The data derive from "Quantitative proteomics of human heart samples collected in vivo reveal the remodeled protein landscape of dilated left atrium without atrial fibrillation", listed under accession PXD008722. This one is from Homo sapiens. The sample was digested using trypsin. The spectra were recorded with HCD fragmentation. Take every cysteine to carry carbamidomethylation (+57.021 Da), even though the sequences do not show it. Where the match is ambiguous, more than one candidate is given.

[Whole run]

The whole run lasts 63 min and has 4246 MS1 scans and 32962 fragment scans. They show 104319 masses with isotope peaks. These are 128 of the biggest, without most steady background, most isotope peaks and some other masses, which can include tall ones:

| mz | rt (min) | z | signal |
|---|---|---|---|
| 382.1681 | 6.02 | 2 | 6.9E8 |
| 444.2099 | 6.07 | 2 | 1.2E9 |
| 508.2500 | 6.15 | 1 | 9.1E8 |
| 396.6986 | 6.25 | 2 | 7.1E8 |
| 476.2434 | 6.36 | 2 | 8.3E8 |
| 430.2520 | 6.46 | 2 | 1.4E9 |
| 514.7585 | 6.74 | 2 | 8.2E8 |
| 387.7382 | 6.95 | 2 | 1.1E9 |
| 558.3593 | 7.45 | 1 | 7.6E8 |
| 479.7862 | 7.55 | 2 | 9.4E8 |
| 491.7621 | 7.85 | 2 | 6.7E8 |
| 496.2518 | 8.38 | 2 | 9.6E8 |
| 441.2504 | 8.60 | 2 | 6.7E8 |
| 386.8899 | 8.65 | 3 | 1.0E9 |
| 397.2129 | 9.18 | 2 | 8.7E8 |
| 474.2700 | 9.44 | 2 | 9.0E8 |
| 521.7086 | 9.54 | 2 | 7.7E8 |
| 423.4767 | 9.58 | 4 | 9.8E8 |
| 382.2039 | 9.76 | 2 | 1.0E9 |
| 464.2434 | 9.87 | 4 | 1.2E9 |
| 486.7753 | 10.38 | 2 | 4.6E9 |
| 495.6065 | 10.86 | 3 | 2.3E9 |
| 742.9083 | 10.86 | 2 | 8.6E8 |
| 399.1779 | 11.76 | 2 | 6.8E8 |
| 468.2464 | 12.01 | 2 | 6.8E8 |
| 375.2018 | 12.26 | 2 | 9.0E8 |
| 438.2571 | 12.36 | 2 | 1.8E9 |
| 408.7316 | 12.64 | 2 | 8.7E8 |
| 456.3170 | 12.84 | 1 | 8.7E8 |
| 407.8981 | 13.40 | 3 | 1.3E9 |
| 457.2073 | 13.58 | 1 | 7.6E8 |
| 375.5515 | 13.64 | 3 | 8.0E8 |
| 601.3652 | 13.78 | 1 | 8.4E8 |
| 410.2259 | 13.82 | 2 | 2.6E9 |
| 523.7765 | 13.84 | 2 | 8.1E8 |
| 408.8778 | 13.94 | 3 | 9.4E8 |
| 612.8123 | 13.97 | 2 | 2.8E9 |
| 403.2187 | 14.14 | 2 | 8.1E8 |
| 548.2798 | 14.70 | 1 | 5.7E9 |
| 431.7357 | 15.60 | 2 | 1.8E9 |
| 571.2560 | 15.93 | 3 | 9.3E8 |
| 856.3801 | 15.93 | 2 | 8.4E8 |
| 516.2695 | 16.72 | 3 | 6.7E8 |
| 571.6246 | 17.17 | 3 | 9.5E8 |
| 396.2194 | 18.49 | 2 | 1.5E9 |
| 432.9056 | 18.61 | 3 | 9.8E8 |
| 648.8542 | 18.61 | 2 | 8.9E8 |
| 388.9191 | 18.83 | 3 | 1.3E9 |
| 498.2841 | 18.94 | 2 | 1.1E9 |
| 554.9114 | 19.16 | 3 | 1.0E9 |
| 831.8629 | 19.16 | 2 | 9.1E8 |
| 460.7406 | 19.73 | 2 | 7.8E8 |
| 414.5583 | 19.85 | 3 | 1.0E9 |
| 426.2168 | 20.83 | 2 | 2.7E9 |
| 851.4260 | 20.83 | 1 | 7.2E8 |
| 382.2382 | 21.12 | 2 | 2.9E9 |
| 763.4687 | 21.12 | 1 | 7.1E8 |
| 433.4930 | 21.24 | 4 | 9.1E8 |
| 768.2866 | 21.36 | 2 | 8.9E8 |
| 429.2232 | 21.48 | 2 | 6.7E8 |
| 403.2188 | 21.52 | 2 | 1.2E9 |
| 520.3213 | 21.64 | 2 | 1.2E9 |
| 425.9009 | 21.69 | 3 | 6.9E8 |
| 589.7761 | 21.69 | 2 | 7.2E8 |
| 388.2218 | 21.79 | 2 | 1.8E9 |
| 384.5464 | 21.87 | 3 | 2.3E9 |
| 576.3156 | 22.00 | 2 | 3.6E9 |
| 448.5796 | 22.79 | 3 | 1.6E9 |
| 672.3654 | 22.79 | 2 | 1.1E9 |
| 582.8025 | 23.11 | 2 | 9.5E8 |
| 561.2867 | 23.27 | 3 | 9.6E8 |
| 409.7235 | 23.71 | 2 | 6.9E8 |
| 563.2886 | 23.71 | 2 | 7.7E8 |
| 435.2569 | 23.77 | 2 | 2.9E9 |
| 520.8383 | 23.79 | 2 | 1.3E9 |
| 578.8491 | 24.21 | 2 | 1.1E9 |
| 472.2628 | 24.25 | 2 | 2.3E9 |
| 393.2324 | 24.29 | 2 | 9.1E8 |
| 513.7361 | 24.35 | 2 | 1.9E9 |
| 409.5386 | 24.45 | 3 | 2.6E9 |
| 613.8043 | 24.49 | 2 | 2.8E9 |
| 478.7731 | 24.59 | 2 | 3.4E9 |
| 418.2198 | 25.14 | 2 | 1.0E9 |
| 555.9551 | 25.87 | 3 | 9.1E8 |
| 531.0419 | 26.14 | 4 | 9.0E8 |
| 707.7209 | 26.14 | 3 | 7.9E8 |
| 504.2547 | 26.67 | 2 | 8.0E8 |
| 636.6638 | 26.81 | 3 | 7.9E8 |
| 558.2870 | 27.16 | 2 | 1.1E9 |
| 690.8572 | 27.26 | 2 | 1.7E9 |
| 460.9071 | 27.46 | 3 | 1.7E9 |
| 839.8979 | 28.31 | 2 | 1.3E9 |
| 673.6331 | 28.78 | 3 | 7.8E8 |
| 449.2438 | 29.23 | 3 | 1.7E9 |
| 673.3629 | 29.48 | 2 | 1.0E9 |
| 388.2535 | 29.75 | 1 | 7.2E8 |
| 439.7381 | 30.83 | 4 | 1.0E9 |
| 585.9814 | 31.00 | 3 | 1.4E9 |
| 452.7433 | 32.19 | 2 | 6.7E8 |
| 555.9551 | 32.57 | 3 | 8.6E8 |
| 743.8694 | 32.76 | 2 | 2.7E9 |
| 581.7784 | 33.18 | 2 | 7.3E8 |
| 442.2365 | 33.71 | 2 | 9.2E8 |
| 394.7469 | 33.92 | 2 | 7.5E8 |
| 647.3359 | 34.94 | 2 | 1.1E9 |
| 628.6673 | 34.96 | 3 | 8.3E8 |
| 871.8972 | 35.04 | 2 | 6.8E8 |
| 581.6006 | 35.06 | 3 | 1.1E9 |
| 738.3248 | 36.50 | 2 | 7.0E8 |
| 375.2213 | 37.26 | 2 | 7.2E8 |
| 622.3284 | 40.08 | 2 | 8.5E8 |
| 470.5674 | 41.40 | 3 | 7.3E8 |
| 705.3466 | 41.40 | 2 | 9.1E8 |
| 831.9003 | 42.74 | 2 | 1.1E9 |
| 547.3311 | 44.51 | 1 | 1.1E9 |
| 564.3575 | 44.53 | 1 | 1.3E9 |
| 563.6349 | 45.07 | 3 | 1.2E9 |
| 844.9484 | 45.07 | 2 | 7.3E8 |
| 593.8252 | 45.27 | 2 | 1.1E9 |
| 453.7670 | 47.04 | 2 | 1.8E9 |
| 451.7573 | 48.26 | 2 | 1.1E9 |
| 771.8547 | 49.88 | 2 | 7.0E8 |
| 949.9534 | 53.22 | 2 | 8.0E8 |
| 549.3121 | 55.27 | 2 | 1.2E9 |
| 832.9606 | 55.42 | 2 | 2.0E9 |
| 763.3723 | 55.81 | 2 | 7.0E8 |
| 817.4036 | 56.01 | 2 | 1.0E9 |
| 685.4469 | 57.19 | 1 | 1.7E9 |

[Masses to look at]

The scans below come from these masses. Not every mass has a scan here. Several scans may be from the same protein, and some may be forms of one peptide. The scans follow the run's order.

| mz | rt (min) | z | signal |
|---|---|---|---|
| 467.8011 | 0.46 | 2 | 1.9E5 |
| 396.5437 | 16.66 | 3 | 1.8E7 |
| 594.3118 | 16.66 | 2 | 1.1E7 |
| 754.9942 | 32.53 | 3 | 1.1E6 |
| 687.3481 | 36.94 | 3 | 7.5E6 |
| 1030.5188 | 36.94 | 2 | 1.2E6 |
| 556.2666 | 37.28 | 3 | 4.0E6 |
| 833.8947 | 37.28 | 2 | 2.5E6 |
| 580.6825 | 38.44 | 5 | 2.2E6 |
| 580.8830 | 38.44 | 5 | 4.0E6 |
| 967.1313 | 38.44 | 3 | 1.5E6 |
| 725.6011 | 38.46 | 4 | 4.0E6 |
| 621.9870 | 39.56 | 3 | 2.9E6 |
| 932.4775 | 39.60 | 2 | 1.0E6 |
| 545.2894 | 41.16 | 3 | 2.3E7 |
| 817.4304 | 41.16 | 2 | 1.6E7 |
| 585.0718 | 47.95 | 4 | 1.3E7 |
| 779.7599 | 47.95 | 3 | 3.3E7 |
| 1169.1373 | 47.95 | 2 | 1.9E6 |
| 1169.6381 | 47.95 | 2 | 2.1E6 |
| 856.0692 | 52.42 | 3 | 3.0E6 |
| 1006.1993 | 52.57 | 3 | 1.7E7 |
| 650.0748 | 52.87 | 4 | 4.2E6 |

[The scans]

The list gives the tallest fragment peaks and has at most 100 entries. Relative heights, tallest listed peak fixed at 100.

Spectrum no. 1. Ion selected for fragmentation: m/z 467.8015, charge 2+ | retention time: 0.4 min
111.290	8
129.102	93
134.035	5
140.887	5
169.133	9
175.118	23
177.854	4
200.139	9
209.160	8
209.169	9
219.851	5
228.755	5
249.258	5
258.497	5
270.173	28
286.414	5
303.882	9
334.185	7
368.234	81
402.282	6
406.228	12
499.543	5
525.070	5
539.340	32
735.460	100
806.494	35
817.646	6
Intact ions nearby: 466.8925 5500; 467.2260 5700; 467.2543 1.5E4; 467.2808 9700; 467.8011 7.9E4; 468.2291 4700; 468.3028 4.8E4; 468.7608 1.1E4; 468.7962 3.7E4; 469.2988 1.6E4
Fragment ions:
175.118	y1 +R
402.282	y3 +VK
539.340	y4 +H
270.173	y4^2
735.460	y6 +PV
368.234	y6^2
806.494	y7 +A
200.139	b2 +KA
334.185	int(PVH)
Peptide matches:
* KAPVHVKR | high
Protein: Bifunctional glutamate/proline--tRNA ligase (EPRS1, P07814)

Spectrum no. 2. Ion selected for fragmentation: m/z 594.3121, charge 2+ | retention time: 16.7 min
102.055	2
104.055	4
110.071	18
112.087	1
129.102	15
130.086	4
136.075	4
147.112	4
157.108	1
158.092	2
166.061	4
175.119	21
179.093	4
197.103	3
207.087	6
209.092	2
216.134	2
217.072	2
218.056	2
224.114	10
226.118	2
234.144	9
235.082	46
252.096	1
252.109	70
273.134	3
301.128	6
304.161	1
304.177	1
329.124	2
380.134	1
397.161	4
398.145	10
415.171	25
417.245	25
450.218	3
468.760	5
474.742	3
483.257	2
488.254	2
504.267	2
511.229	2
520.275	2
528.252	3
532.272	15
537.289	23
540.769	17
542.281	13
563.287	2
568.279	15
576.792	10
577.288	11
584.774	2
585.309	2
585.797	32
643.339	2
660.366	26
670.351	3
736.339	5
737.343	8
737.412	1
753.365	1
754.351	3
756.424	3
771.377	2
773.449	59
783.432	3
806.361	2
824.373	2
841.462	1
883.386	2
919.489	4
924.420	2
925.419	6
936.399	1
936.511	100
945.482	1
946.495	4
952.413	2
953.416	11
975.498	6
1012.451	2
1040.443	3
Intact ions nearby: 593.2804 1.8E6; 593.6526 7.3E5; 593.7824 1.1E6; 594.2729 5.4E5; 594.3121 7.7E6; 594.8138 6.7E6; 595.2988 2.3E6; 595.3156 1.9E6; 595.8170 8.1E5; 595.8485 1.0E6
Fragment ions:
175.119	y1 +R
304.161	y2 +E
417.245	y3 +I
532.272	y4 +D
660.366	y5 +K
773.449	y6 +L
936.511	y7 +Y
468.760	y7^2
537.289	y8^2 +H
252.109	b2 +NH
415.171	b3 +Y
528.252	b4 +L
771.377	b6 +KD
157.108	y1-H2O
158.092	y1-NH3
643.339	y5-NH3
756.424	y6-NH3
919.489	y7-NH3
235.082	b2-NH3
397.161	b3-H2O
398.145	b3-NH3
511.229	b4-NH3
753.365	b6-H2O
754.351	b6-NH3
224.114	a2
585.309	prec-H2O^2
585.797	prec-NH3^2
273.134	int(HY-CO)
301.128	int(HY)
520.275	int(YLKD)
102.055	immonium E
110.071	immonium H
112.087	immonium R-NH3
136.075	immonium Y
Peptide matches:
* NHYLKDIER | high
Protein: Long-chain-fatty-acid--CoA ligase 4 (ACSL4, O60488)

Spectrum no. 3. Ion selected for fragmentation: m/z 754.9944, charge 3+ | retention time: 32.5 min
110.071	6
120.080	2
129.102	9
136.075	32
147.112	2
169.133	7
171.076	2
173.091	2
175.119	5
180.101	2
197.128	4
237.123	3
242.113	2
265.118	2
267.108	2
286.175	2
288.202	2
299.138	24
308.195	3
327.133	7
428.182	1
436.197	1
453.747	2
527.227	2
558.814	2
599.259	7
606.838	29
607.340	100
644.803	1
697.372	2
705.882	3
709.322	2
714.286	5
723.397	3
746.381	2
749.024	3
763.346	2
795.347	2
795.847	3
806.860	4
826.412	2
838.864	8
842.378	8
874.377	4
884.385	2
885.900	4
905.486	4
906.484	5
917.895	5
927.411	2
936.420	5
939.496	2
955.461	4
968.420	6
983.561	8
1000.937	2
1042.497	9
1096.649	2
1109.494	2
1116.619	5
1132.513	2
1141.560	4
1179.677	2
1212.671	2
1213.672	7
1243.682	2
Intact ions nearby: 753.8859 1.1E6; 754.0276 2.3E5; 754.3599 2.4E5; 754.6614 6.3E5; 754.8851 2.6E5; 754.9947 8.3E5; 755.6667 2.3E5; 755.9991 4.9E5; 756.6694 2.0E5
Fragment ions: nothing assigned
Peptide matches: unknown

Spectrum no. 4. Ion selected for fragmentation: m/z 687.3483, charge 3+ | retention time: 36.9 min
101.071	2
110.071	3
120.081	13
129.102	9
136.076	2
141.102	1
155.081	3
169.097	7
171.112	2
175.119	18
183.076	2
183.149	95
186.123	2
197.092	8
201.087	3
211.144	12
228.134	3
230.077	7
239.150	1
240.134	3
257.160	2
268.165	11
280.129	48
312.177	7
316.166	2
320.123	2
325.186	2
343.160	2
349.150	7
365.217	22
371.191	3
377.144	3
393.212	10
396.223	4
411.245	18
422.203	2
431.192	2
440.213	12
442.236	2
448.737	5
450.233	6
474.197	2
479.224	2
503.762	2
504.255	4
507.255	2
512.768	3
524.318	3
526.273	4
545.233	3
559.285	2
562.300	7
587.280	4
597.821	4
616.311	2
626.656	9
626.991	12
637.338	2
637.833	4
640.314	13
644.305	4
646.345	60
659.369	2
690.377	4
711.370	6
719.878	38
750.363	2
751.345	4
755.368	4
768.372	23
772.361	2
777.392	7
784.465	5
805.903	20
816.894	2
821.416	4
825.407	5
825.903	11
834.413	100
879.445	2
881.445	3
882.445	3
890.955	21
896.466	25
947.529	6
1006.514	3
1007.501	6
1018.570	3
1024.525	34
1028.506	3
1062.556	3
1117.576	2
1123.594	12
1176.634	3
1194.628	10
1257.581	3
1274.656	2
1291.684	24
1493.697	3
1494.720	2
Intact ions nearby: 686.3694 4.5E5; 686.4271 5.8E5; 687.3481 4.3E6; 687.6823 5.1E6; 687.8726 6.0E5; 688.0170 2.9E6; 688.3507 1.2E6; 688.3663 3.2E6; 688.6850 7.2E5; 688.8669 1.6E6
Fragment ions:
175.119	y1 +R
312.177	y2 +H
411.245	y3 +V
526.273	y4 +D
640.314	y5 +N
768.372	y6 +Q
896.466	y7 +K
448.737	y7^2
1024.525	y8 +Q
512.768	y8^2
1123.594	y9 +V
562.300	y9^2
1194.628	y10 +A
597.821	y10^2
1291.684	y11 +P
646.345	y11^2
719.878	y12^2 +F
777.392	y13^2 +D
805.903	y14^2 +G
834.413	y15^2 +G
890.955	y16^2 +I
626.656	y17^3 +P
183.076	b2 +[Gln->pyro-Glu]-QA
280.129	b3 +P
393.212	b4 +I
450.233	b5 +G
507.255	b6 +G
750.363	y6-H2O
879.445	y7-NH3
1006.514	y8-H2O
1007.501	y8-NH3
503.762	y8-H2O^2
504.255	y8-NH3^2
637.338	y11-H2O^2
711.370	y12-NH3^2
825.903	y15-NH3^2
882.445	y16-NH3^2
751.345	b8-H2O
1274.656	b13-H2O
637.833	b13-H2O^2
155.081	a2
365.217	a4
141.102	int(AP-CO)
169.097	int(AP)
171.112	int(IG)
183.149	int(PI-CO)
211.144	int(PI)
228.134	int(VQ)
230.077	int(ND)
257.160	int(QK)
268.165	int(PIG)
316.166	int(FPA)
320.123	int(GDF)
325.186	int(PIGG)
343.160	int(IGGD)
377.144	int(GGDF)
396.223	int(PAVQ)
431.192	int(DFPA)
440.213	int(PIGGD)
524.318	int(PAVQK)
587.280	int(PIGGDF)
101.071	immonium Q
110.071	immonium H
120.081	immonium F
626.991	y17^3 M+1
Peptide matches:
* [Gln->pyro-Glu]-QAPIGGDFPAVQKQNDVHR | high
Protein: Dystrophin (DMD, P11532)

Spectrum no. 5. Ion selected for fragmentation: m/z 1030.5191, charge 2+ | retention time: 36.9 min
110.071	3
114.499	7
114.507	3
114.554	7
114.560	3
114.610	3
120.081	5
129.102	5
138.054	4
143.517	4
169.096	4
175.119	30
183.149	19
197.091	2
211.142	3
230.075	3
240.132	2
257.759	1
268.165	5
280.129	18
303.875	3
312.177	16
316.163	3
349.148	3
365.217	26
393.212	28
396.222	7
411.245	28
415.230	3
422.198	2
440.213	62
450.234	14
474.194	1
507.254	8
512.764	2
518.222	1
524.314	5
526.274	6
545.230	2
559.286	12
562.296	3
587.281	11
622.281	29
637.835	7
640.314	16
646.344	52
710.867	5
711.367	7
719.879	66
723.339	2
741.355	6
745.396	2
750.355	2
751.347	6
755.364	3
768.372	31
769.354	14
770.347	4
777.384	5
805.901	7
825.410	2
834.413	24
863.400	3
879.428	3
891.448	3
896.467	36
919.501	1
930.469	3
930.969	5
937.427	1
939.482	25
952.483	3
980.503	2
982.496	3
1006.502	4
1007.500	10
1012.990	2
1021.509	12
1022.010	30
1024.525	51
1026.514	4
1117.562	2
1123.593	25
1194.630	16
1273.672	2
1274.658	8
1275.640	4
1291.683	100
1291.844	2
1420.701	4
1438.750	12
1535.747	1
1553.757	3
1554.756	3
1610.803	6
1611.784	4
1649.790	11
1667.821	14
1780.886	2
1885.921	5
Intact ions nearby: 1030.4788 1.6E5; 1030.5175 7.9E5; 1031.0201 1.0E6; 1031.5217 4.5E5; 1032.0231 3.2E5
The same neutral mass as scan 4, in a different charge state and at about the same time. Recurring here: scan 4's y9, y9^2, y10, y11, y11^2, y12^2, y14^2 and y15^2.
Fragment ions:
175.119	y1 +R
312.177	y2 +H
411.245	y3 +V
526.274	y4 +D
640.314	y5 +N
768.372	y6 +Q
896.467	y7 +K
1024.525	y8 +Q
1123.593	y9 +V
562.296	y9^2
1194.630	y10 +A
1291.683	y11 +P
646.344	y11^2
1438.750	y12 +F
719.879	y12^2
1610.803	y14 +GD
805.901	y14^2
1667.821	y15 +G
834.413	y15^2
939.482	y17^2 +PI
280.129	b3 +[Gln->pyro-Glu]-QAP
393.212	b4 +I
450.234	b5 +G
507.254	b6 +G
622.281	b7 +D
769.354	b8 +F
710.867	b14^2
1649.790	b16 +ND
1885.921	b18 +VH
750.355	y6-H2O
1007.500	y8-NH3
1273.672	y11-H2O
711.367	y12-NH3^2
930.469	y17-H2O^2
930.969	y17-NH3^2
1274.658	b13-H2O
1275.640	b13-NH3
365.217	a4
741.355	a8
1021.509	prec-H2O^2
1022.010	prec-NH3^2
169.096	int(AP)
183.149	int(PI-CO)
211.142	int(PI)
230.075	int(ND)
268.165	int(PIG)
316.163	int(FPA)
396.222	int(PAVQ)
415.230	int(FPAV)
440.213	int(PIGGD)
524.314	int(PAVQK)
587.281	int(PIGGDF)
110.071	immonium H
120.081	immonium F
Peptide matches:
* [Gln->pyro-Glu]-QAPIGGDFPAVQKQNDVHR | high
Protein: Dystrophin (DMD, P11532)

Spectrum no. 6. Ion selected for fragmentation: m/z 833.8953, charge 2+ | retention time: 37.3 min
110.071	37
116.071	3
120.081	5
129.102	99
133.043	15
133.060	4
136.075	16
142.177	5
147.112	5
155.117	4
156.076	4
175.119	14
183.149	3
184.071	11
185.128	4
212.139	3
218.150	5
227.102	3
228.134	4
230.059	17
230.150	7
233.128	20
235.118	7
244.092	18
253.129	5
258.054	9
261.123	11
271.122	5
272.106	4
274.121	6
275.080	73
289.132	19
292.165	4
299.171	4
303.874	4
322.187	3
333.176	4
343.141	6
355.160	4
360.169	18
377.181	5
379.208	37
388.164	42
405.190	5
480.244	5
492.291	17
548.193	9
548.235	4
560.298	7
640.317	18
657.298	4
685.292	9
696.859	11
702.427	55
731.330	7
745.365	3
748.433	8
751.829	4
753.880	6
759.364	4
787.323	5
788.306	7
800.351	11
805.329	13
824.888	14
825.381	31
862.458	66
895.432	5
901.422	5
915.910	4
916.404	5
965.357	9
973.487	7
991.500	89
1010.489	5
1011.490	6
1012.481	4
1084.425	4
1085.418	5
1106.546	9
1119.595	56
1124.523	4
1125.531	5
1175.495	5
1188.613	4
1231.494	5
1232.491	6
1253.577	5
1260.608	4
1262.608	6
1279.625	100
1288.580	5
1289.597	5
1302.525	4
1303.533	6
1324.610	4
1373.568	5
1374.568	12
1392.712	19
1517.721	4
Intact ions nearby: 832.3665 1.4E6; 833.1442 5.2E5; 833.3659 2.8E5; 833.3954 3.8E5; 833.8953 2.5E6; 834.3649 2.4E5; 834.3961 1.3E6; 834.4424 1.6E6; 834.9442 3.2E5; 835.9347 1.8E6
Fragment ions:
175.119	y1 +R
322.187	y2 +F
379.208	y3 +G
492.291	y4 +I
702.427	y6 +PI
862.458	y7 +C
991.500	y8 +E
1119.595	y9 +K
560.298	y9^2
1279.625	y10 +C
640.317	y10^2
1392.712	y11 +I
696.859	y11^2
753.880	y12^2 +N
275.080	b2 +CN
388.164	b3 +I
548.193	b4 +C
805.329	b6 +KE
965.357	b7 +C
1175.495	b9 +PI
1288.580	b10 +I
973.487	y8-H2O
1262.608	y10-NH3
745.365	y12-NH3^2
258.054	b2-NH3
787.323	b6-H2O
788.306	b6-NH3
133.043	a1
360.169	a3
824.888	prec-H2O^2
825.381	prec-NH3^2
228.134	int(NI)
274.121	int(IC)
289.132	int(CK)
120.081	immonium F
Peptide matches:
* CNICKECPIIGFR | high
Protein: Dystrophin (DMD, P11532)

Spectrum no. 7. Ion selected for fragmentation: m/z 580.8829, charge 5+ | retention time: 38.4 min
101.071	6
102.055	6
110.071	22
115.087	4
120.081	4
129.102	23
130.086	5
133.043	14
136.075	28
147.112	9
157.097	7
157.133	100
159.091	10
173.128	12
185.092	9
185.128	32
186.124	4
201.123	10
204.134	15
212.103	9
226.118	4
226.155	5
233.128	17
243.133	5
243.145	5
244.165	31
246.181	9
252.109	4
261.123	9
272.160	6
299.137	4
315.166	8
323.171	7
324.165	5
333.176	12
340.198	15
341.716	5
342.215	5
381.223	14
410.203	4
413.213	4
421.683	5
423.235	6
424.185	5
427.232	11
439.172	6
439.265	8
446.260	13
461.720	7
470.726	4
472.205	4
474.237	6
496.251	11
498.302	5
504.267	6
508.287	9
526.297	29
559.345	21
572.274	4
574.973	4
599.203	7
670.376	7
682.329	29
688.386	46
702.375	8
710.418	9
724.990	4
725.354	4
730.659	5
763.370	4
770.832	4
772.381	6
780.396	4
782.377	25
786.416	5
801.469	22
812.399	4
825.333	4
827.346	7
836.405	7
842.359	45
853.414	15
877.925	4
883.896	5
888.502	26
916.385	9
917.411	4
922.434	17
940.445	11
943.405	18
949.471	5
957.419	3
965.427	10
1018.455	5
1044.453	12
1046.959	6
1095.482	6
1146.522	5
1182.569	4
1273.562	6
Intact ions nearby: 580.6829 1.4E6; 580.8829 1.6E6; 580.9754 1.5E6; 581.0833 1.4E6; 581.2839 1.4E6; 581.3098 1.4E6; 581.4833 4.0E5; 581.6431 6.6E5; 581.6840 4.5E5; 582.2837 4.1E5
Fragment ions:
147.112	y1 +K
244.165	y2 +P
381.223	y3 +H
496.251	y4 +D
682.329	y5 +W
842.359	y6 +C
421.683	y6^2
943.405	y7 +T
472.205	y7^2
1044.453	y8 +T
1273.562	y10 +TQ
883.896	y14^2
965.427	y15^2 +Y
1046.959	y16^2 +Y
1095.482	y17^2 +P
730.659	y17^3
185.128	b2 +AI
272.160	b3 +S
710.418	b7
129.102	y1-H2O
130.086	y1-NH3
226.155	y2-H2O
825.333	y6-NH3
157.133	a2
299.137	int(SPN)
340.198	int(PNK)
342.215	int(NKV)
424.185	int(PYY)
427.232	int(SPNK)
439.172	int(WDH)
439.265	int(PNKV)
599.203	int(CWDH)
101.071	immonium Q
102.055	immonium E
110.071	immonium H
133.043	immonium C(cam)
136.075	immonium Y
159.091	immonium W
Peptide matches:
* AISPNKVPYYINHETQTTCWDHPK selected as M+1 | high
Protein: Dystrophin (DMD, P11532)

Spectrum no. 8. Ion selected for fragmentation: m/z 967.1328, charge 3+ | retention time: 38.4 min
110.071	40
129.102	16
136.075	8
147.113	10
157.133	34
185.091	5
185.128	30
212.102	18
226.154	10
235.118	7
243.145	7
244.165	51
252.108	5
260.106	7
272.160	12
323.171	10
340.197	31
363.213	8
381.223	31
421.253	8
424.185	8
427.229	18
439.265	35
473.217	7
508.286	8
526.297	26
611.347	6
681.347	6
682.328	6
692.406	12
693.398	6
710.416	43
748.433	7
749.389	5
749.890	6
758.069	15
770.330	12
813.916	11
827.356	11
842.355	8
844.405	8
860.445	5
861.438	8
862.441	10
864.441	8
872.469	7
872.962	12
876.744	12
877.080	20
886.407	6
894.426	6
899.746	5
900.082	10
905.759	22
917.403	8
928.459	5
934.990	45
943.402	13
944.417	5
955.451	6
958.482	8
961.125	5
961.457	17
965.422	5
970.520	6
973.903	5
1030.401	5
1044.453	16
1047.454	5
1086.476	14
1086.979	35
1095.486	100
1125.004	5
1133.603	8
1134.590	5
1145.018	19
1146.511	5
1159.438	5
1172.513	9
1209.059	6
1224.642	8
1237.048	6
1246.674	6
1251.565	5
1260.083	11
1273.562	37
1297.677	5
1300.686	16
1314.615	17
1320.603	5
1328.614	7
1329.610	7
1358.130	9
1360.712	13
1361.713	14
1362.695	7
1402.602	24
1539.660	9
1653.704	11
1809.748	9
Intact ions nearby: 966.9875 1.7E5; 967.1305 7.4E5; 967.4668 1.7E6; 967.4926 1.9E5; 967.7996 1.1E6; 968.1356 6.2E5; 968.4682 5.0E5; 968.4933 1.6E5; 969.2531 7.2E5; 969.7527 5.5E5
Fragment ions:
147.113	y1 +K
244.165	y2 +P
381.223	y3 +H
682.328	y5 +WD
842.355	y6 +C
943.402	y7 +T
1044.453	y8 +T
1172.513	y9 +Q
1273.562	y10 +T
1402.602	y11 +E
1539.660	y12 +H
770.330	y12^2
1653.704	y13 +N
827.356	y13^2
965.422	y15^2 +YI
1095.486	y17^2 +PY
1145.018	y18^2 +V
1209.059	y19^2 +K
1314.615	y21^2 +PN
876.744	y21^3
1358.130	y22^2 +S
905.759	y22^3
185.128	b2 +AI
272.160	b3 +S
611.347	b6 +PNK
710.416	b7 +V
1133.603	b10 +PYY
1246.674	b11 +I
1360.712	b12 +N
749.389	b13^2 +H
813.916	b14^2 +E
864.441	b15^2 +T
928.459	b16^2 +Q
1260.083	b21^2
1328.614	b22^2 +H
129.102	y1-H2O
226.154	y2-H2O
363.213	y3-H2O
1086.476	y17-H2O^2
1086.979	y17-NH3^2
692.406	b7-H2O
693.398	b7-NH3
1251.565	b21-NH3^2
157.133	a2
961.125	prec-H2O^3
961.457	prec-NH3^3
185.091	int(SP)
212.102	int(PN)
235.118	int(HP)
243.145	int(NK)
252.108	int(NH)
340.197	int(PNK)
424.185	int(PYY)
427.229	int(SPNK)
439.265	int(PNKV)
110.071	immonium H
136.075	immonium Y
749.890	b13^2 M+1
877.080	y21^3 M+1
1361.713	b12 M+1
Peptide matches:
* AISPNKVPYYINHETQTTCWDHPK | high
Protein: Dystrophin (DMD, P11532)

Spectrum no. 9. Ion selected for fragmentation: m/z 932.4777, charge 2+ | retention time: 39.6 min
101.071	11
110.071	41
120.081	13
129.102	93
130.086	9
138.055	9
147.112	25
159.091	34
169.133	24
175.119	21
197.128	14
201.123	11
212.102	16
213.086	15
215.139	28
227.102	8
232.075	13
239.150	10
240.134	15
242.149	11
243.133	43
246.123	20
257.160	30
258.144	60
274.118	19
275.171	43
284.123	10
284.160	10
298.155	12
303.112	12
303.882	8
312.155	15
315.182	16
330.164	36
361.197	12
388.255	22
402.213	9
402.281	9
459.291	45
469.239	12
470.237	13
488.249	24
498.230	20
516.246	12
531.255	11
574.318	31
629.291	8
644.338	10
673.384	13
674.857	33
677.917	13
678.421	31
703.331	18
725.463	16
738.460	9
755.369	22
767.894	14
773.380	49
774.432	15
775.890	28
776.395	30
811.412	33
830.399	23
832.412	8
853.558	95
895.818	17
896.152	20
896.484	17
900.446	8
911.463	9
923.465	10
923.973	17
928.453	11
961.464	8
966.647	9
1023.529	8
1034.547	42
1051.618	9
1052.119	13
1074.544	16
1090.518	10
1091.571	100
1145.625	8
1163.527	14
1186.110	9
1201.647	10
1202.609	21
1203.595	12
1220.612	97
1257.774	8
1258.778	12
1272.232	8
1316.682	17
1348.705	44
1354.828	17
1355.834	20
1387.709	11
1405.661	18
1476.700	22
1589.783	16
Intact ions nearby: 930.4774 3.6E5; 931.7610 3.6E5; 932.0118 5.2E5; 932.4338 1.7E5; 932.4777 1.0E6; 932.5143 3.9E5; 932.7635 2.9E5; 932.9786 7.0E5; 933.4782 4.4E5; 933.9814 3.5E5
Fragment ions:
147.112	y1 +K
275.171	y2 +Q
388.255	y3 +I
459.291	y4 +A
574.318	y5 +D
673.384	y6 +V
774.432	y7 +T
1034.547	y9 +PY
1091.571	y10 +G
1220.612	y11 +E
1348.705	y12 +K
674.857	y12^2
767.894	y13^2 +W
811.412	y14^2 +S
243.133	b2 +LE
330.164	b3 +S
516.246	b4 +W
644.338	b5 +K
773.380	b6 +E
830.399	b7 +G
1090.518	b9 +PY
1405.661	b12 +TVD
703.331	b12^2
1476.700	b13 +A
1589.783	b14 +I
129.102	y1-H2O
130.086	y1-NH3
257.160	y2-H2O
258.144	y2-NH3
1074.544	y10-NH3
1202.609	y11-H2O
1203.595	y11-NH3
312.155	b3-H2O
498.230	b4-H2O
755.369	b6-H2O
215.139	a2
488.249	a4
923.465	prec-H2O^2
201.123	int(TV)
242.149	int(IQ)
246.123	int(SW-CO)
274.118	int(SW)
284.123	int(EGP)
315.182	int(WK)
402.213	int(SWK)
531.255	int(ESWK)
101.071	immonium Q
159.091	immonium W
923.973	prec-H2O^2 M+1
Peptide matches:
* LESWKEGPYTVDAIQK | high
Protein: Dystrophin (DMD, P11532)

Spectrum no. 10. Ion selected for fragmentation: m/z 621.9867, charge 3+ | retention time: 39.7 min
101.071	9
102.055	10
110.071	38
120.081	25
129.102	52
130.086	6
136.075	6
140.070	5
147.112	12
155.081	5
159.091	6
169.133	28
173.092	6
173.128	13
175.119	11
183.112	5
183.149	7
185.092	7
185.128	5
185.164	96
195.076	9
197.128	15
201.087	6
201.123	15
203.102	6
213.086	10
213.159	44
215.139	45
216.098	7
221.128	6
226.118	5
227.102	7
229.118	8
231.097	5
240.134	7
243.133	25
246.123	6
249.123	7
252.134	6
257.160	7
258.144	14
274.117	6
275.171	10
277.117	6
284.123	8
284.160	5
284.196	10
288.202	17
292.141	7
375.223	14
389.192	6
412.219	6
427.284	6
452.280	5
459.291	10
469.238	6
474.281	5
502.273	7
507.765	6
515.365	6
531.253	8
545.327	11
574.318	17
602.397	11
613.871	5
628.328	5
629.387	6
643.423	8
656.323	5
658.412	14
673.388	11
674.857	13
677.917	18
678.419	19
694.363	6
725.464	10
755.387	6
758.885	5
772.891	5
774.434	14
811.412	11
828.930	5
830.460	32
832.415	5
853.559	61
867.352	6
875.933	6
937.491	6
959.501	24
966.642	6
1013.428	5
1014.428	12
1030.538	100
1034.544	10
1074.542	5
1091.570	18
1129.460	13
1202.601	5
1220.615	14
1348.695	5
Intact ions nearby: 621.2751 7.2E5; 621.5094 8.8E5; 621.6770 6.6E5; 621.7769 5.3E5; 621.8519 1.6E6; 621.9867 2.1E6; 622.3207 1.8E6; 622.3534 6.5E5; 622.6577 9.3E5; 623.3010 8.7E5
The same neutral mass as scan 9, in a different charge state and at about the same time. The peaks in common include scan 9's y6, y7, y9, y10, y11, y12, y12^2 and y14^2.
Fragment ions:
147.112	y1 +K
275.171	y2 +Q
459.291	y4 +AI
574.318	y5 +D
673.388	y6 +V
774.434	y7 +T
937.491	y8 +Y
1034.544	y9 +P
1091.570	y10 +G
1220.615	y11 +E
1348.695	y12 +K
674.857	y12^2
811.412	y14^2 +SW
875.933	y15^2 +E
243.133	b2 +LE
129.102	y1-H2O
130.086	y1-NH3
257.160	y2-H2O
258.144	y2-NH3
1074.542	y10-NH3
1202.601	y11-H2O
758.885	y13-H2O^2
215.139	a2
284.123	int(EGP)
412.219	int(KEGP)
531.253	int(ESWK)
101.071	immonium Q
102.055	immonium E
136.075	immonium Y
159.091	immonium W
Peptide matches:
* LESWKEGPYTVDAIQK | high
Protein: Dystrophin (DMD, P11532)

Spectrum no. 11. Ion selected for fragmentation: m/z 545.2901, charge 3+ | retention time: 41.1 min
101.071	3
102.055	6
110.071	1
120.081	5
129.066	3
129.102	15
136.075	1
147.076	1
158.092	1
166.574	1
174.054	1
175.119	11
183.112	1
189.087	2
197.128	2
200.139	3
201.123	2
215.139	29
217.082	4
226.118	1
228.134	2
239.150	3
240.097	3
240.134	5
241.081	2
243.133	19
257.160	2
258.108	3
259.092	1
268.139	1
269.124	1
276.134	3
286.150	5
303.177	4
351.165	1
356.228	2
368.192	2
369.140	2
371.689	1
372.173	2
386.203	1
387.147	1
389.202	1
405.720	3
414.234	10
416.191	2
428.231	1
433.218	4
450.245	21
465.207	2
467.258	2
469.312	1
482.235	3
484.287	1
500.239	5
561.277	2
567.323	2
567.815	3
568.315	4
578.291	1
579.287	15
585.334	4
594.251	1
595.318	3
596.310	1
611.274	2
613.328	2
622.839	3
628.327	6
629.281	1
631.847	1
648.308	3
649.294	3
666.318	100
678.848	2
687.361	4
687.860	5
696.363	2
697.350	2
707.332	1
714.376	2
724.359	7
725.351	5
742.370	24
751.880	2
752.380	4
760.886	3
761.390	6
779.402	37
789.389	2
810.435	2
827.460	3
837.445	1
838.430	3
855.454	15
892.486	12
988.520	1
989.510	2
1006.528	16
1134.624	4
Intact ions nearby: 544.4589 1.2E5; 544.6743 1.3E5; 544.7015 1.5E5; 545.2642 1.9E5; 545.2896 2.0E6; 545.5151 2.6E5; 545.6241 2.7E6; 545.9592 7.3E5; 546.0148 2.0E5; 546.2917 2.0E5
Fragment ions:
175.119	y1 +R
303.177	y2 +Q
450.245	y3 +F
579.287	y4 +E
666.318	y5 +S
779.402	y6 +L
892.486	y7 +I
1006.528	y8 +N
1134.624	y9 +K
567.815	y9^2
631.847	y10^2 +Q
696.363	y11^2 +E
760.886	y12^2 +E
243.133	b2 +LE
372.173	b3 +E
500.239	b4 +Q
628.327	b5 +K
742.370	b6 +N
371.689	b6^2
855.454	b7 +I
428.231	b7^2
158.092	y1-NH3
286.150	y2-NH3
433.218	y3-NH3
561.277	y4-H2O
648.308	y5-H2O
649.294	y5-NH3
761.390	y6-H2O
988.520	y8-H2O
989.510	y8-NH3
622.839	y10-H2O^2
687.361	y11-H2O^2
751.880	y12-H2O^2
752.380	y12-NH3^2
724.359	b6-H2O
725.351	b6-NH3
837.445	b7-H2O
838.430	b7-NH3
215.139	a2
714.376	a6
827.460	a7
183.112	int(LS-H2O)
189.087	int(SE-CO)
200.139	int(NI-CO)
201.123	int(LS)
217.082	int(SE)
228.134	int(NI)
240.097	int(EQ-H2O)
241.081	int(EE-H2O)
257.160	int(QK)
258.108	int(EQ)
259.092	int(EE)
276.134	int(FQ)
356.228	int(KNI)
368.192	int(EQK-H2O)
369.140	int(EEQ-H2O)
386.203	int(EQK)
387.147	int(EEQ)
469.312	int(KNIL)
484.287	int(QKNI)
101.071	immonium Q
102.055	immonium E
120.081	immonium F
568.315	y9^2 M+1
687.860	y11-H2O^2 M+1
Peptide matches:
* LEEQKNILSEFQR | high
Protein: Dystrophin (DMD, P11532)

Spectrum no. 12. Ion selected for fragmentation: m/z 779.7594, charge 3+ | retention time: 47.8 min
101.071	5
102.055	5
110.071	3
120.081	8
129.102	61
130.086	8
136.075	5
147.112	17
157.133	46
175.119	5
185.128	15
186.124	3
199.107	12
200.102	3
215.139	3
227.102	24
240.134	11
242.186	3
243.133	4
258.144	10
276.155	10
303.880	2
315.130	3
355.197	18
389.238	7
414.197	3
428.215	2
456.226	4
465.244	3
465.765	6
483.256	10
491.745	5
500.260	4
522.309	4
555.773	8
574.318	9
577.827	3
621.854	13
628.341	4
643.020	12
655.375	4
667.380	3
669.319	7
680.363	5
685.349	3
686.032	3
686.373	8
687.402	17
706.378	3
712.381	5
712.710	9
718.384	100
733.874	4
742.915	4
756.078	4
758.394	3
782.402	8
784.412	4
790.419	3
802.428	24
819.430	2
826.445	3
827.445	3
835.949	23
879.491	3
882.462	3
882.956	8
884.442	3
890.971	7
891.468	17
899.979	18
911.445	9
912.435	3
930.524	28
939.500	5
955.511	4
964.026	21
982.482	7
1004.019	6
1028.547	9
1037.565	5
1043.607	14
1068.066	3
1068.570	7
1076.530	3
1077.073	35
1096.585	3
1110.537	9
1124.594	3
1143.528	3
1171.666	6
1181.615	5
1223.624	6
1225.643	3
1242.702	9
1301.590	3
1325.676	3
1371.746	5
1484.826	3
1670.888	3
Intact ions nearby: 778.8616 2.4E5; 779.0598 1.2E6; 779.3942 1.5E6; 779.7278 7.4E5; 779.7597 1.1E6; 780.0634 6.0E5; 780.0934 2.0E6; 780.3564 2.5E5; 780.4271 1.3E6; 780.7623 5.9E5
Fragment ions:
147.112	y1 +K
276.155	y2 +E
389.238	y3 +L
574.318	y5 +GQ
687.402	y6 +L
802.428	y7 +D
930.524	y8 +K
465.765	y8^2
1043.607	y9 +I
522.309	y9^2
1171.666	y10 +Q
1242.702	y11 +A
621.854	y11^2
1371.746	y12 +E
686.373	y12^2
1484.826	y13 +I
742.915	y13^2
1670.888	y15 +GE
835.949	y15^2
899.979	y16^2 +Q
964.026	y17^2 +K
1028.547	y18^2 +E
686.032	y18^3
1077.073	y19^2 +P
718.384	y19^3
756.078	y20^3 +L
185.128	b2 +AL
667.380	b6
129.102	y1-H2O
130.086	y1-NH3
258.144	y2-H2O
784.412	y7-H2O
577.827	y10-NH3^2
890.971	y16-H2O^2
891.468	y16-NH3^2
955.511	y17-NH3^2
1068.066	y19-H2O^2
1068.570	y19-NH3^2
157.133	a2
199.107	int(PE-CO)
200.102	int(AQ)
215.139	int(EI-CO)
227.102	int(PE)
242.186	int(IK)
243.133	int(EI)
315.130	int(QGE)
355.197	int(PEK)
414.197	int(DLGQ)
428.215	int(QGEI)
483.256	int(PEKQ)
669.319	int(PEKQGE)
101.071	immonium Q
102.055	immonium E
Peptide matches:
* ALPEKQGEIEAQIKDLGQLEK | high
Protein: Dystrophin (DMD, P11532)

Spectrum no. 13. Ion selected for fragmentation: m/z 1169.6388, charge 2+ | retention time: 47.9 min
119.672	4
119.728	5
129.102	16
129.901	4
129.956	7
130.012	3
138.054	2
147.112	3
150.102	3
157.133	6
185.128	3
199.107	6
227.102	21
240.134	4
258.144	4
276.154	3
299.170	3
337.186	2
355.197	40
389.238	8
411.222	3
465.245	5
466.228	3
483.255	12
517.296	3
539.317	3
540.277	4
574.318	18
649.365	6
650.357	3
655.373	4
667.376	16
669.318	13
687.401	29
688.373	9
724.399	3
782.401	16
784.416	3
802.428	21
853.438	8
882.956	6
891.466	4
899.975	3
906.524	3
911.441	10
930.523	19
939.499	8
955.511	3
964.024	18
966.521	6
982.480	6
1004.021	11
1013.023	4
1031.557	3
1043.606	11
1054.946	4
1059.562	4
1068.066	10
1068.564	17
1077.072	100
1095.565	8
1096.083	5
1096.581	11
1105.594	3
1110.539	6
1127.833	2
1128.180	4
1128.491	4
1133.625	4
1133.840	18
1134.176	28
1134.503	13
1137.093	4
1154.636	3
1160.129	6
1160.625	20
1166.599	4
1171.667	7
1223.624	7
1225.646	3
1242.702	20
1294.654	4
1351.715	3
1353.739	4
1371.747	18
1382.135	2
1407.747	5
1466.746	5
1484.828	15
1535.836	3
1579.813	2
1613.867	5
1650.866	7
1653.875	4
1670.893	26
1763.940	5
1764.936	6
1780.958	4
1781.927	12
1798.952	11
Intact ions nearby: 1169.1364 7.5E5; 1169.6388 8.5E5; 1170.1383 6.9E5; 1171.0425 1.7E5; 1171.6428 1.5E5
Fragment ions:
147.112	y1 +K
276.154	y2 +E
389.238	y3 +L
517.296	y4 +Q
574.318	y5 +G
687.401	y6 +L
802.428	y7 +D
930.523	y8 +K
1043.606	y9 +I
1171.667	y10 +Q
1242.702	y11 +A
1371.747	y12 +E
1484.828	y13 +I
1613.867	y14 +E
1670.893	y15 +G
1798.952	y16 +Q
899.975	y16^2
964.024	y17^2 +K
1077.072	y19^2 +PE
185.128	b2 +AL
411.222	b4 +PE
539.317	b5 +K
667.376	b6 +Q
724.399	b7 +G
853.438	b8 +E
966.521	b9 +I
1095.565	b10 +E
1166.599	b11 +A
1294.654	b12 +Q
1407.747	b13 +I
1535.836	b14 +K
1650.866	b15 +D
1763.940	b16 +L
1031.557	b19^2 +GQL
1096.083	b20^2 +E
129.102	y1-H2O
258.144	y2-H2O
784.416	y7-H2O
1154.636	y10-NH3
1353.739	y12-H2O
1653.875	y15-NH3
1781.927	y16-NH3
891.466	y16-NH3^2
955.511	y17-NH3^2
1068.066	y19-H2O^2
1068.564	y19-NH3^2
649.365	b6-H2O
157.133	a2
1160.129	prec-H2O^2
1160.625	prec-NH3^2
199.107	int(PE-CO)
227.102	int(PE)
299.170	int(LGQ)
337.186	int(PEK-H2O)
355.197	int(PEK)
483.255	int(PEKQ)
540.277	int(PEKQG)
669.318	int(PEKQGE)
1096.581	b20^2 M+1
1764.936	b16 M+1
Peptide matches:
* ALPEKQGEIEAQIKDLGQLEK selected as M+1 | high
Protein: Dystrophin (DMD, P11532)

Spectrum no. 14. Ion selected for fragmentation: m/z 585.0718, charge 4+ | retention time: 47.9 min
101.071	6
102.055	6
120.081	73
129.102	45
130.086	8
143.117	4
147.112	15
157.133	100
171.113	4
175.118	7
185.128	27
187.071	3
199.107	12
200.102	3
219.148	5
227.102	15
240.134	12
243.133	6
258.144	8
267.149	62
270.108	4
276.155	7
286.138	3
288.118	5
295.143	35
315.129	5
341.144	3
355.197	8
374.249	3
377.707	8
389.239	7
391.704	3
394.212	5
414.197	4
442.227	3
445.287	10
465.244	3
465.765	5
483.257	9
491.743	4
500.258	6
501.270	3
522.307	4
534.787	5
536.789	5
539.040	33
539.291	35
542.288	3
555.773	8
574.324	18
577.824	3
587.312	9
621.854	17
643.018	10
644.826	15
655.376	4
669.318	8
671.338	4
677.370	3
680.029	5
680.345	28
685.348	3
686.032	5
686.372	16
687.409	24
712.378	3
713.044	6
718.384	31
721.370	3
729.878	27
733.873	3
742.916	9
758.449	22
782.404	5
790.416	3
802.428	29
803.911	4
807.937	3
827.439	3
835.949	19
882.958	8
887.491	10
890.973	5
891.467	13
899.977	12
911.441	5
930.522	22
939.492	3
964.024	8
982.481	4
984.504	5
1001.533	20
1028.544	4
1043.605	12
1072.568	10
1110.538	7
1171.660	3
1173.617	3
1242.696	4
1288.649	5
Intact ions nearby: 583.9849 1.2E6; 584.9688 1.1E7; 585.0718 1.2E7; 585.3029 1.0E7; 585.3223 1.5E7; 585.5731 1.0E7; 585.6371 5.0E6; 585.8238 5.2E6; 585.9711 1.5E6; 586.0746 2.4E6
The same neutral mass as scan 12, at another charge and at about the same time. Recurring here: scan 12's y12^2, y13^2, y15^2, y16^2, y17^2, y18^2, y18^3 and y19^3.
Fragment ions:
147.112	y1 +K
276.155	y2 +E
389.239	y3 +L
802.428	y7
930.522	y8 +K
465.765	y8^2
1043.605	y9 +I
522.307	y9^2
1171.660	y10 +Q
1242.696	y11 +A
621.854	y11^2
686.372	y12^2 +E
742.916	y13^2 +I
835.949	y15^2 +GE
899.977	y16^2 +Q
964.024	y17^2 +K
643.018	y17^3
1028.544	y18^2 +E
686.032	y18^3
718.384	y19^3 +P
539.040	y19^4
185.128	b2 +AL
129.102	y1-H2O
130.086	y1-NH3
258.144	y2-H2O
577.824	y10-NH3^2
677.370	y12-H2O^2
827.439	y15-NH3^2
890.973	y16-H2O^2
891.467	y16-NH3^2
157.133	a2
143.117	int(LG-CO)
171.113	int(LG)
187.071	int(GE)
199.107	int(PE-CO)
200.102	int(AQ)
227.102	int(PE)
243.133	int(EI)
286.138	int(DLG)
315.129	int(QGE)
355.197	int(PEK)
414.197	int(DLGQ)
442.227	int(IEAQ)
483.257	int(PEKQ)
669.318	int(PEKQGE)
101.071	immonium Q
102.055	immonium E
539.291	y19^4 M+1
Peptide matches:
* ALPEKQGEIEAQIKDLGQLEK | high
Protein: Dystrophin (DMD, P11532)
Another precursor seems to contribute: FFVADTANEALEAAKR/3 at m/z 584.97, with y1 175.118, b2 295.143, y3 374.249, b3 394.212, y4 445.287, y6 687.409, y7 758.449, y8 887.491, y9 1001.533, y10 1072.568, y11 1173.617, y12 1288.649

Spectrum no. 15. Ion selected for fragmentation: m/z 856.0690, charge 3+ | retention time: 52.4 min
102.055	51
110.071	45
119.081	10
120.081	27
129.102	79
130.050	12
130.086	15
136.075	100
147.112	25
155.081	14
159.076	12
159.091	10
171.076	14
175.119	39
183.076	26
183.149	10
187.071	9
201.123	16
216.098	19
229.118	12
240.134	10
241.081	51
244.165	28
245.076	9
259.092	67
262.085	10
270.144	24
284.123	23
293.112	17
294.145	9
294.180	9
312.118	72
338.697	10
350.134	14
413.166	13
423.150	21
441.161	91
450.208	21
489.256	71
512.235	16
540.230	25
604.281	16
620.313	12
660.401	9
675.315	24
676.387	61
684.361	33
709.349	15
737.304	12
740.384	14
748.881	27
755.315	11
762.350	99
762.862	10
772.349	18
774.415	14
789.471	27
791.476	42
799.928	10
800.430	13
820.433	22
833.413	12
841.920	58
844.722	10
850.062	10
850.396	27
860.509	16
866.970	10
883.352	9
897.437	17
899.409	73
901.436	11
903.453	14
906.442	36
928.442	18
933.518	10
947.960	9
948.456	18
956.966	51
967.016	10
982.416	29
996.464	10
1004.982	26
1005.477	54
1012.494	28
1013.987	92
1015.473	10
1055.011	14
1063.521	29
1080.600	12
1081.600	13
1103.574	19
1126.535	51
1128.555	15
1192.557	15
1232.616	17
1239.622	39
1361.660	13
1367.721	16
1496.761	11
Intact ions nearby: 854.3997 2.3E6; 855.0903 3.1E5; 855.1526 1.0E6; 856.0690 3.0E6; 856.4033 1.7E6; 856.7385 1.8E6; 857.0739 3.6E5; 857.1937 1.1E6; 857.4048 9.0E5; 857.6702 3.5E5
Fragment ions:
175.119	y1 +R
489.256	y3 +WQ
604.281	y4 +D
675.315	y5 +A
762.350	y6 +S
899.409	y7 +H
450.208	y7^2
1012.494	y8 +L
1126.535	y9 +N
1239.622	y10 +L
620.313	y10^2
1367.721	y11 +K
684.361	y11^2
1496.761	y12 +E
748.881	y12^2
841.920	y13^2 +W
906.442	y14^2 +E
956.966	y15^2 +T
1013.987	y16^2 +N
1063.521	y17^2 +V
1192.557	y19^2 +EE
183.076	b2 +[Gln->pyro-Glu]-QA
312.118	b3 +E
441.161	b4 +E
540.230	b5 +V
755.315	b7 +NT
833.413	y13-NH3^2
897.437	y14-H2O^2
947.960	y15-H2O^2
948.456	y15-NH3^2
1004.982	y16-H2O^2
1005.477	y16-NH3^2
1055.011	y17-NH3^2
423.150	b4-H2O
737.304	b7-H2O
155.081	a2
284.123	a3
413.166	a4
512.235	a5
850.062	prec-H2O^3
850.396	prec-NH3^3
159.076	int(SA)
187.071	int(AD)
201.123	int(EV-CO)
216.098	int(NT)
229.118	int(EV)
241.081	int(EE-H2O)
259.092	int(EE)
102.055	immonium E
110.071	immonium H
159.091	immonium W
Peptide matches:
* [Gln->pyro-Glu]-QAEEVNTEWEKLNLHSADWQR | high
Protein: Dystrophin (DMD, P11532)

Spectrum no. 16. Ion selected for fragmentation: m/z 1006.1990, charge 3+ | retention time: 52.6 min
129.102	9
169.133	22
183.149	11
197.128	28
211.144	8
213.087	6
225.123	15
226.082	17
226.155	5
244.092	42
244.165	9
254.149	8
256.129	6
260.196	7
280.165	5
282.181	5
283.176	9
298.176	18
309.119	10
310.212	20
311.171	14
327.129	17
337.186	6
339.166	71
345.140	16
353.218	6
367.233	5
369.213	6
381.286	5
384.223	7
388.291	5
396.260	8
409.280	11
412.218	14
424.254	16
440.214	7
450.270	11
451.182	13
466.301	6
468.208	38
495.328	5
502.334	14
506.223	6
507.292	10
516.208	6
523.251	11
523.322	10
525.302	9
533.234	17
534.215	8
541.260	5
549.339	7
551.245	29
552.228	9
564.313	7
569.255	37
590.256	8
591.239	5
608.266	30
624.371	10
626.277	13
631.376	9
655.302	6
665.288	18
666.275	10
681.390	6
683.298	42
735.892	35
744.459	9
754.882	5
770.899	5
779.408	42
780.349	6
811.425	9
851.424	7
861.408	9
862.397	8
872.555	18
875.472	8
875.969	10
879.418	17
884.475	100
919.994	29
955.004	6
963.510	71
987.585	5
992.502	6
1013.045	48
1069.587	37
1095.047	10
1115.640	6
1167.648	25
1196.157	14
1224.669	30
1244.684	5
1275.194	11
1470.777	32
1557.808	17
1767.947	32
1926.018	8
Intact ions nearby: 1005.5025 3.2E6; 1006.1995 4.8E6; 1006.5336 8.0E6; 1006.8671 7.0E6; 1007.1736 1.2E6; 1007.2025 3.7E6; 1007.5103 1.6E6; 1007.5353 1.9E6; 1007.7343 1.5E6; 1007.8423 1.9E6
Fragment ions:
260.196	y2 +LK
388.291	y3 +K
502.334	y4 +N
631.376	y5 +E
744.459	y6 +L
872.555	y7 +K
987.585	y8 +D
1115.640	y9 +Q
1244.684	y10 +E
1470.777	y12 +PE
735.892	y12^2
1557.808	y13 +S
779.408	y13^2
1767.947	y15 +PI
884.475	y15^2
919.994	y16^2 +A
1926.018	y17 +S
963.510	y17^2
1013.045	y18^2 +V
1069.587	y19^2 +L
1167.648	y21^2 +PV
1196.157	y22^2 +G
1224.669	y23^2 +G
1275.194	y24^2 +T
225.123	b2 +[Gln->pyro-Glu]-QL
339.166	b3 +N
468.208	b4 +E
569.255	b5 +T
626.277	b6 +G
683.298	b7 +G
780.349	b8 +P
879.418	b9 +V
992.502	b10 +L
129.102	y1-H2O
770.899	y13-NH3^2
875.472	y15-H2O^2
875.969	y15-NH3^2
955.004	y17-NH3^2
451.182	b4-NH3
551.245	b5-H2O
552.228	b5-NH3
608.266	b6-H2O
665.288	b7-H2O
666.275	b7-NH3
861.408	b9-H2O
862.397	b9-NH3
197.128	a2
311.171	a3
440.214	a4
541.260	a5
655.302	a7
851.424	a9
183.149	int(PI-CO)
211.144	int(PI)
226.082	int(NE-H2O)
244.092	int(NE)
254.149	int(GPV)
256.129	int(SAP)
280.165	int(PIS-H2O)
282.181	int(API)
298.176	int(PIS)
310.212	int(PVL)
327.129	int(NET-H2O)
345.140	int(NET)
367.233	int(GPVL)
369.213	int(SAPI)
409.280	int(PVLV)
Peptide matches:
* [Gln->pyro-Glu]-QLNETGGPVLVSAPISPEEQDKLENKLK | high
Protein: Dystrophin (DMD, P11532)

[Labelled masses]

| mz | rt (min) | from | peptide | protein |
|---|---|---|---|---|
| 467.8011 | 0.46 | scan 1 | KAPVHVKR | EPRS1 |
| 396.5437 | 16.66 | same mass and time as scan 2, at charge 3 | NHYLKDIER | ACSL4 |
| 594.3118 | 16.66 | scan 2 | NHYLKDIER | ACSL4 |
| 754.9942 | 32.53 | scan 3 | unassigned | - |
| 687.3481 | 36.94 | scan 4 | [Gln->pyro-Glu]-QAPIGGDFPAVQKQNDVHR | DMD |
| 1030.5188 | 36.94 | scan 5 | [Gln->pyro-Glu]-QAPIGGDFPAVQKQNDVHR | DMD |
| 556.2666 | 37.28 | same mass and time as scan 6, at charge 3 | CNICKECPIIGFR | DMD |
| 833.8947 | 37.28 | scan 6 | CNICKECPIIGFR | DMD |
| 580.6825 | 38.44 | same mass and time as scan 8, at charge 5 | AISPNKVPYYINHETQTTCWDHPK | DMD |
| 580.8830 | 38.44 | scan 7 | AISPNKVPYYINHETQTTCWDHPK selected as M+1 | DMD |
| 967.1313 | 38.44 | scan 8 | AISPNKVPYYINHETQTTCWDHPK | DMD |
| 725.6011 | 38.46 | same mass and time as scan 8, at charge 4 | AISPNKVPYYINHETQTTCWDHPK | DMD |
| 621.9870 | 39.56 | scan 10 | LESWKEGPYTVDAIQK | DMD |
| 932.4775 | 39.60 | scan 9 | LESWKEGPYTVDAIQK | DMD |
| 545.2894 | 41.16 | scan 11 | LEEQKNILSEFQR | DMD |
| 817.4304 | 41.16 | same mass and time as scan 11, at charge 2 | LEEQKNILSEFQR | DMD |
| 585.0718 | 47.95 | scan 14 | ALPEKQGEIEAQIKDLGQLEK | DMD |
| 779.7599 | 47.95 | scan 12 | ALPEKQGEIEAQIKDLGQLEK | DMD |
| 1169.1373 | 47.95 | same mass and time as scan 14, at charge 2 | ALPEKQGEIEAQIKDLGQLEK | DMD |
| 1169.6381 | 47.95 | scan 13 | ALPEKQGEIEAQIKDLGQLEK selected as M+1 | DMD |
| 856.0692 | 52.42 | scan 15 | [Gln->pyro-Glu]-QAEEVNTEWEKLNLHSADWQR | DMD |
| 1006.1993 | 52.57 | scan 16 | [Gln->pyro-Glu]-QLNETGGPVLVSAPISPEEQDKLENKLK | DMD |
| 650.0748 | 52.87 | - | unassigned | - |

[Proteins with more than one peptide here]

- Scans 4, 5, 6, 7, 8, 9, 10, 11, 12, 13, 14, 15 and 16: 8 peptides of Dystrophin (DMD, P11532). These scans cover residues 2206-2218, 2269-2296, 2308-2328, 2603-2618, 2831-2849, 2907-2927, 3064-3087 and 3313-3325 of its 3685 residues.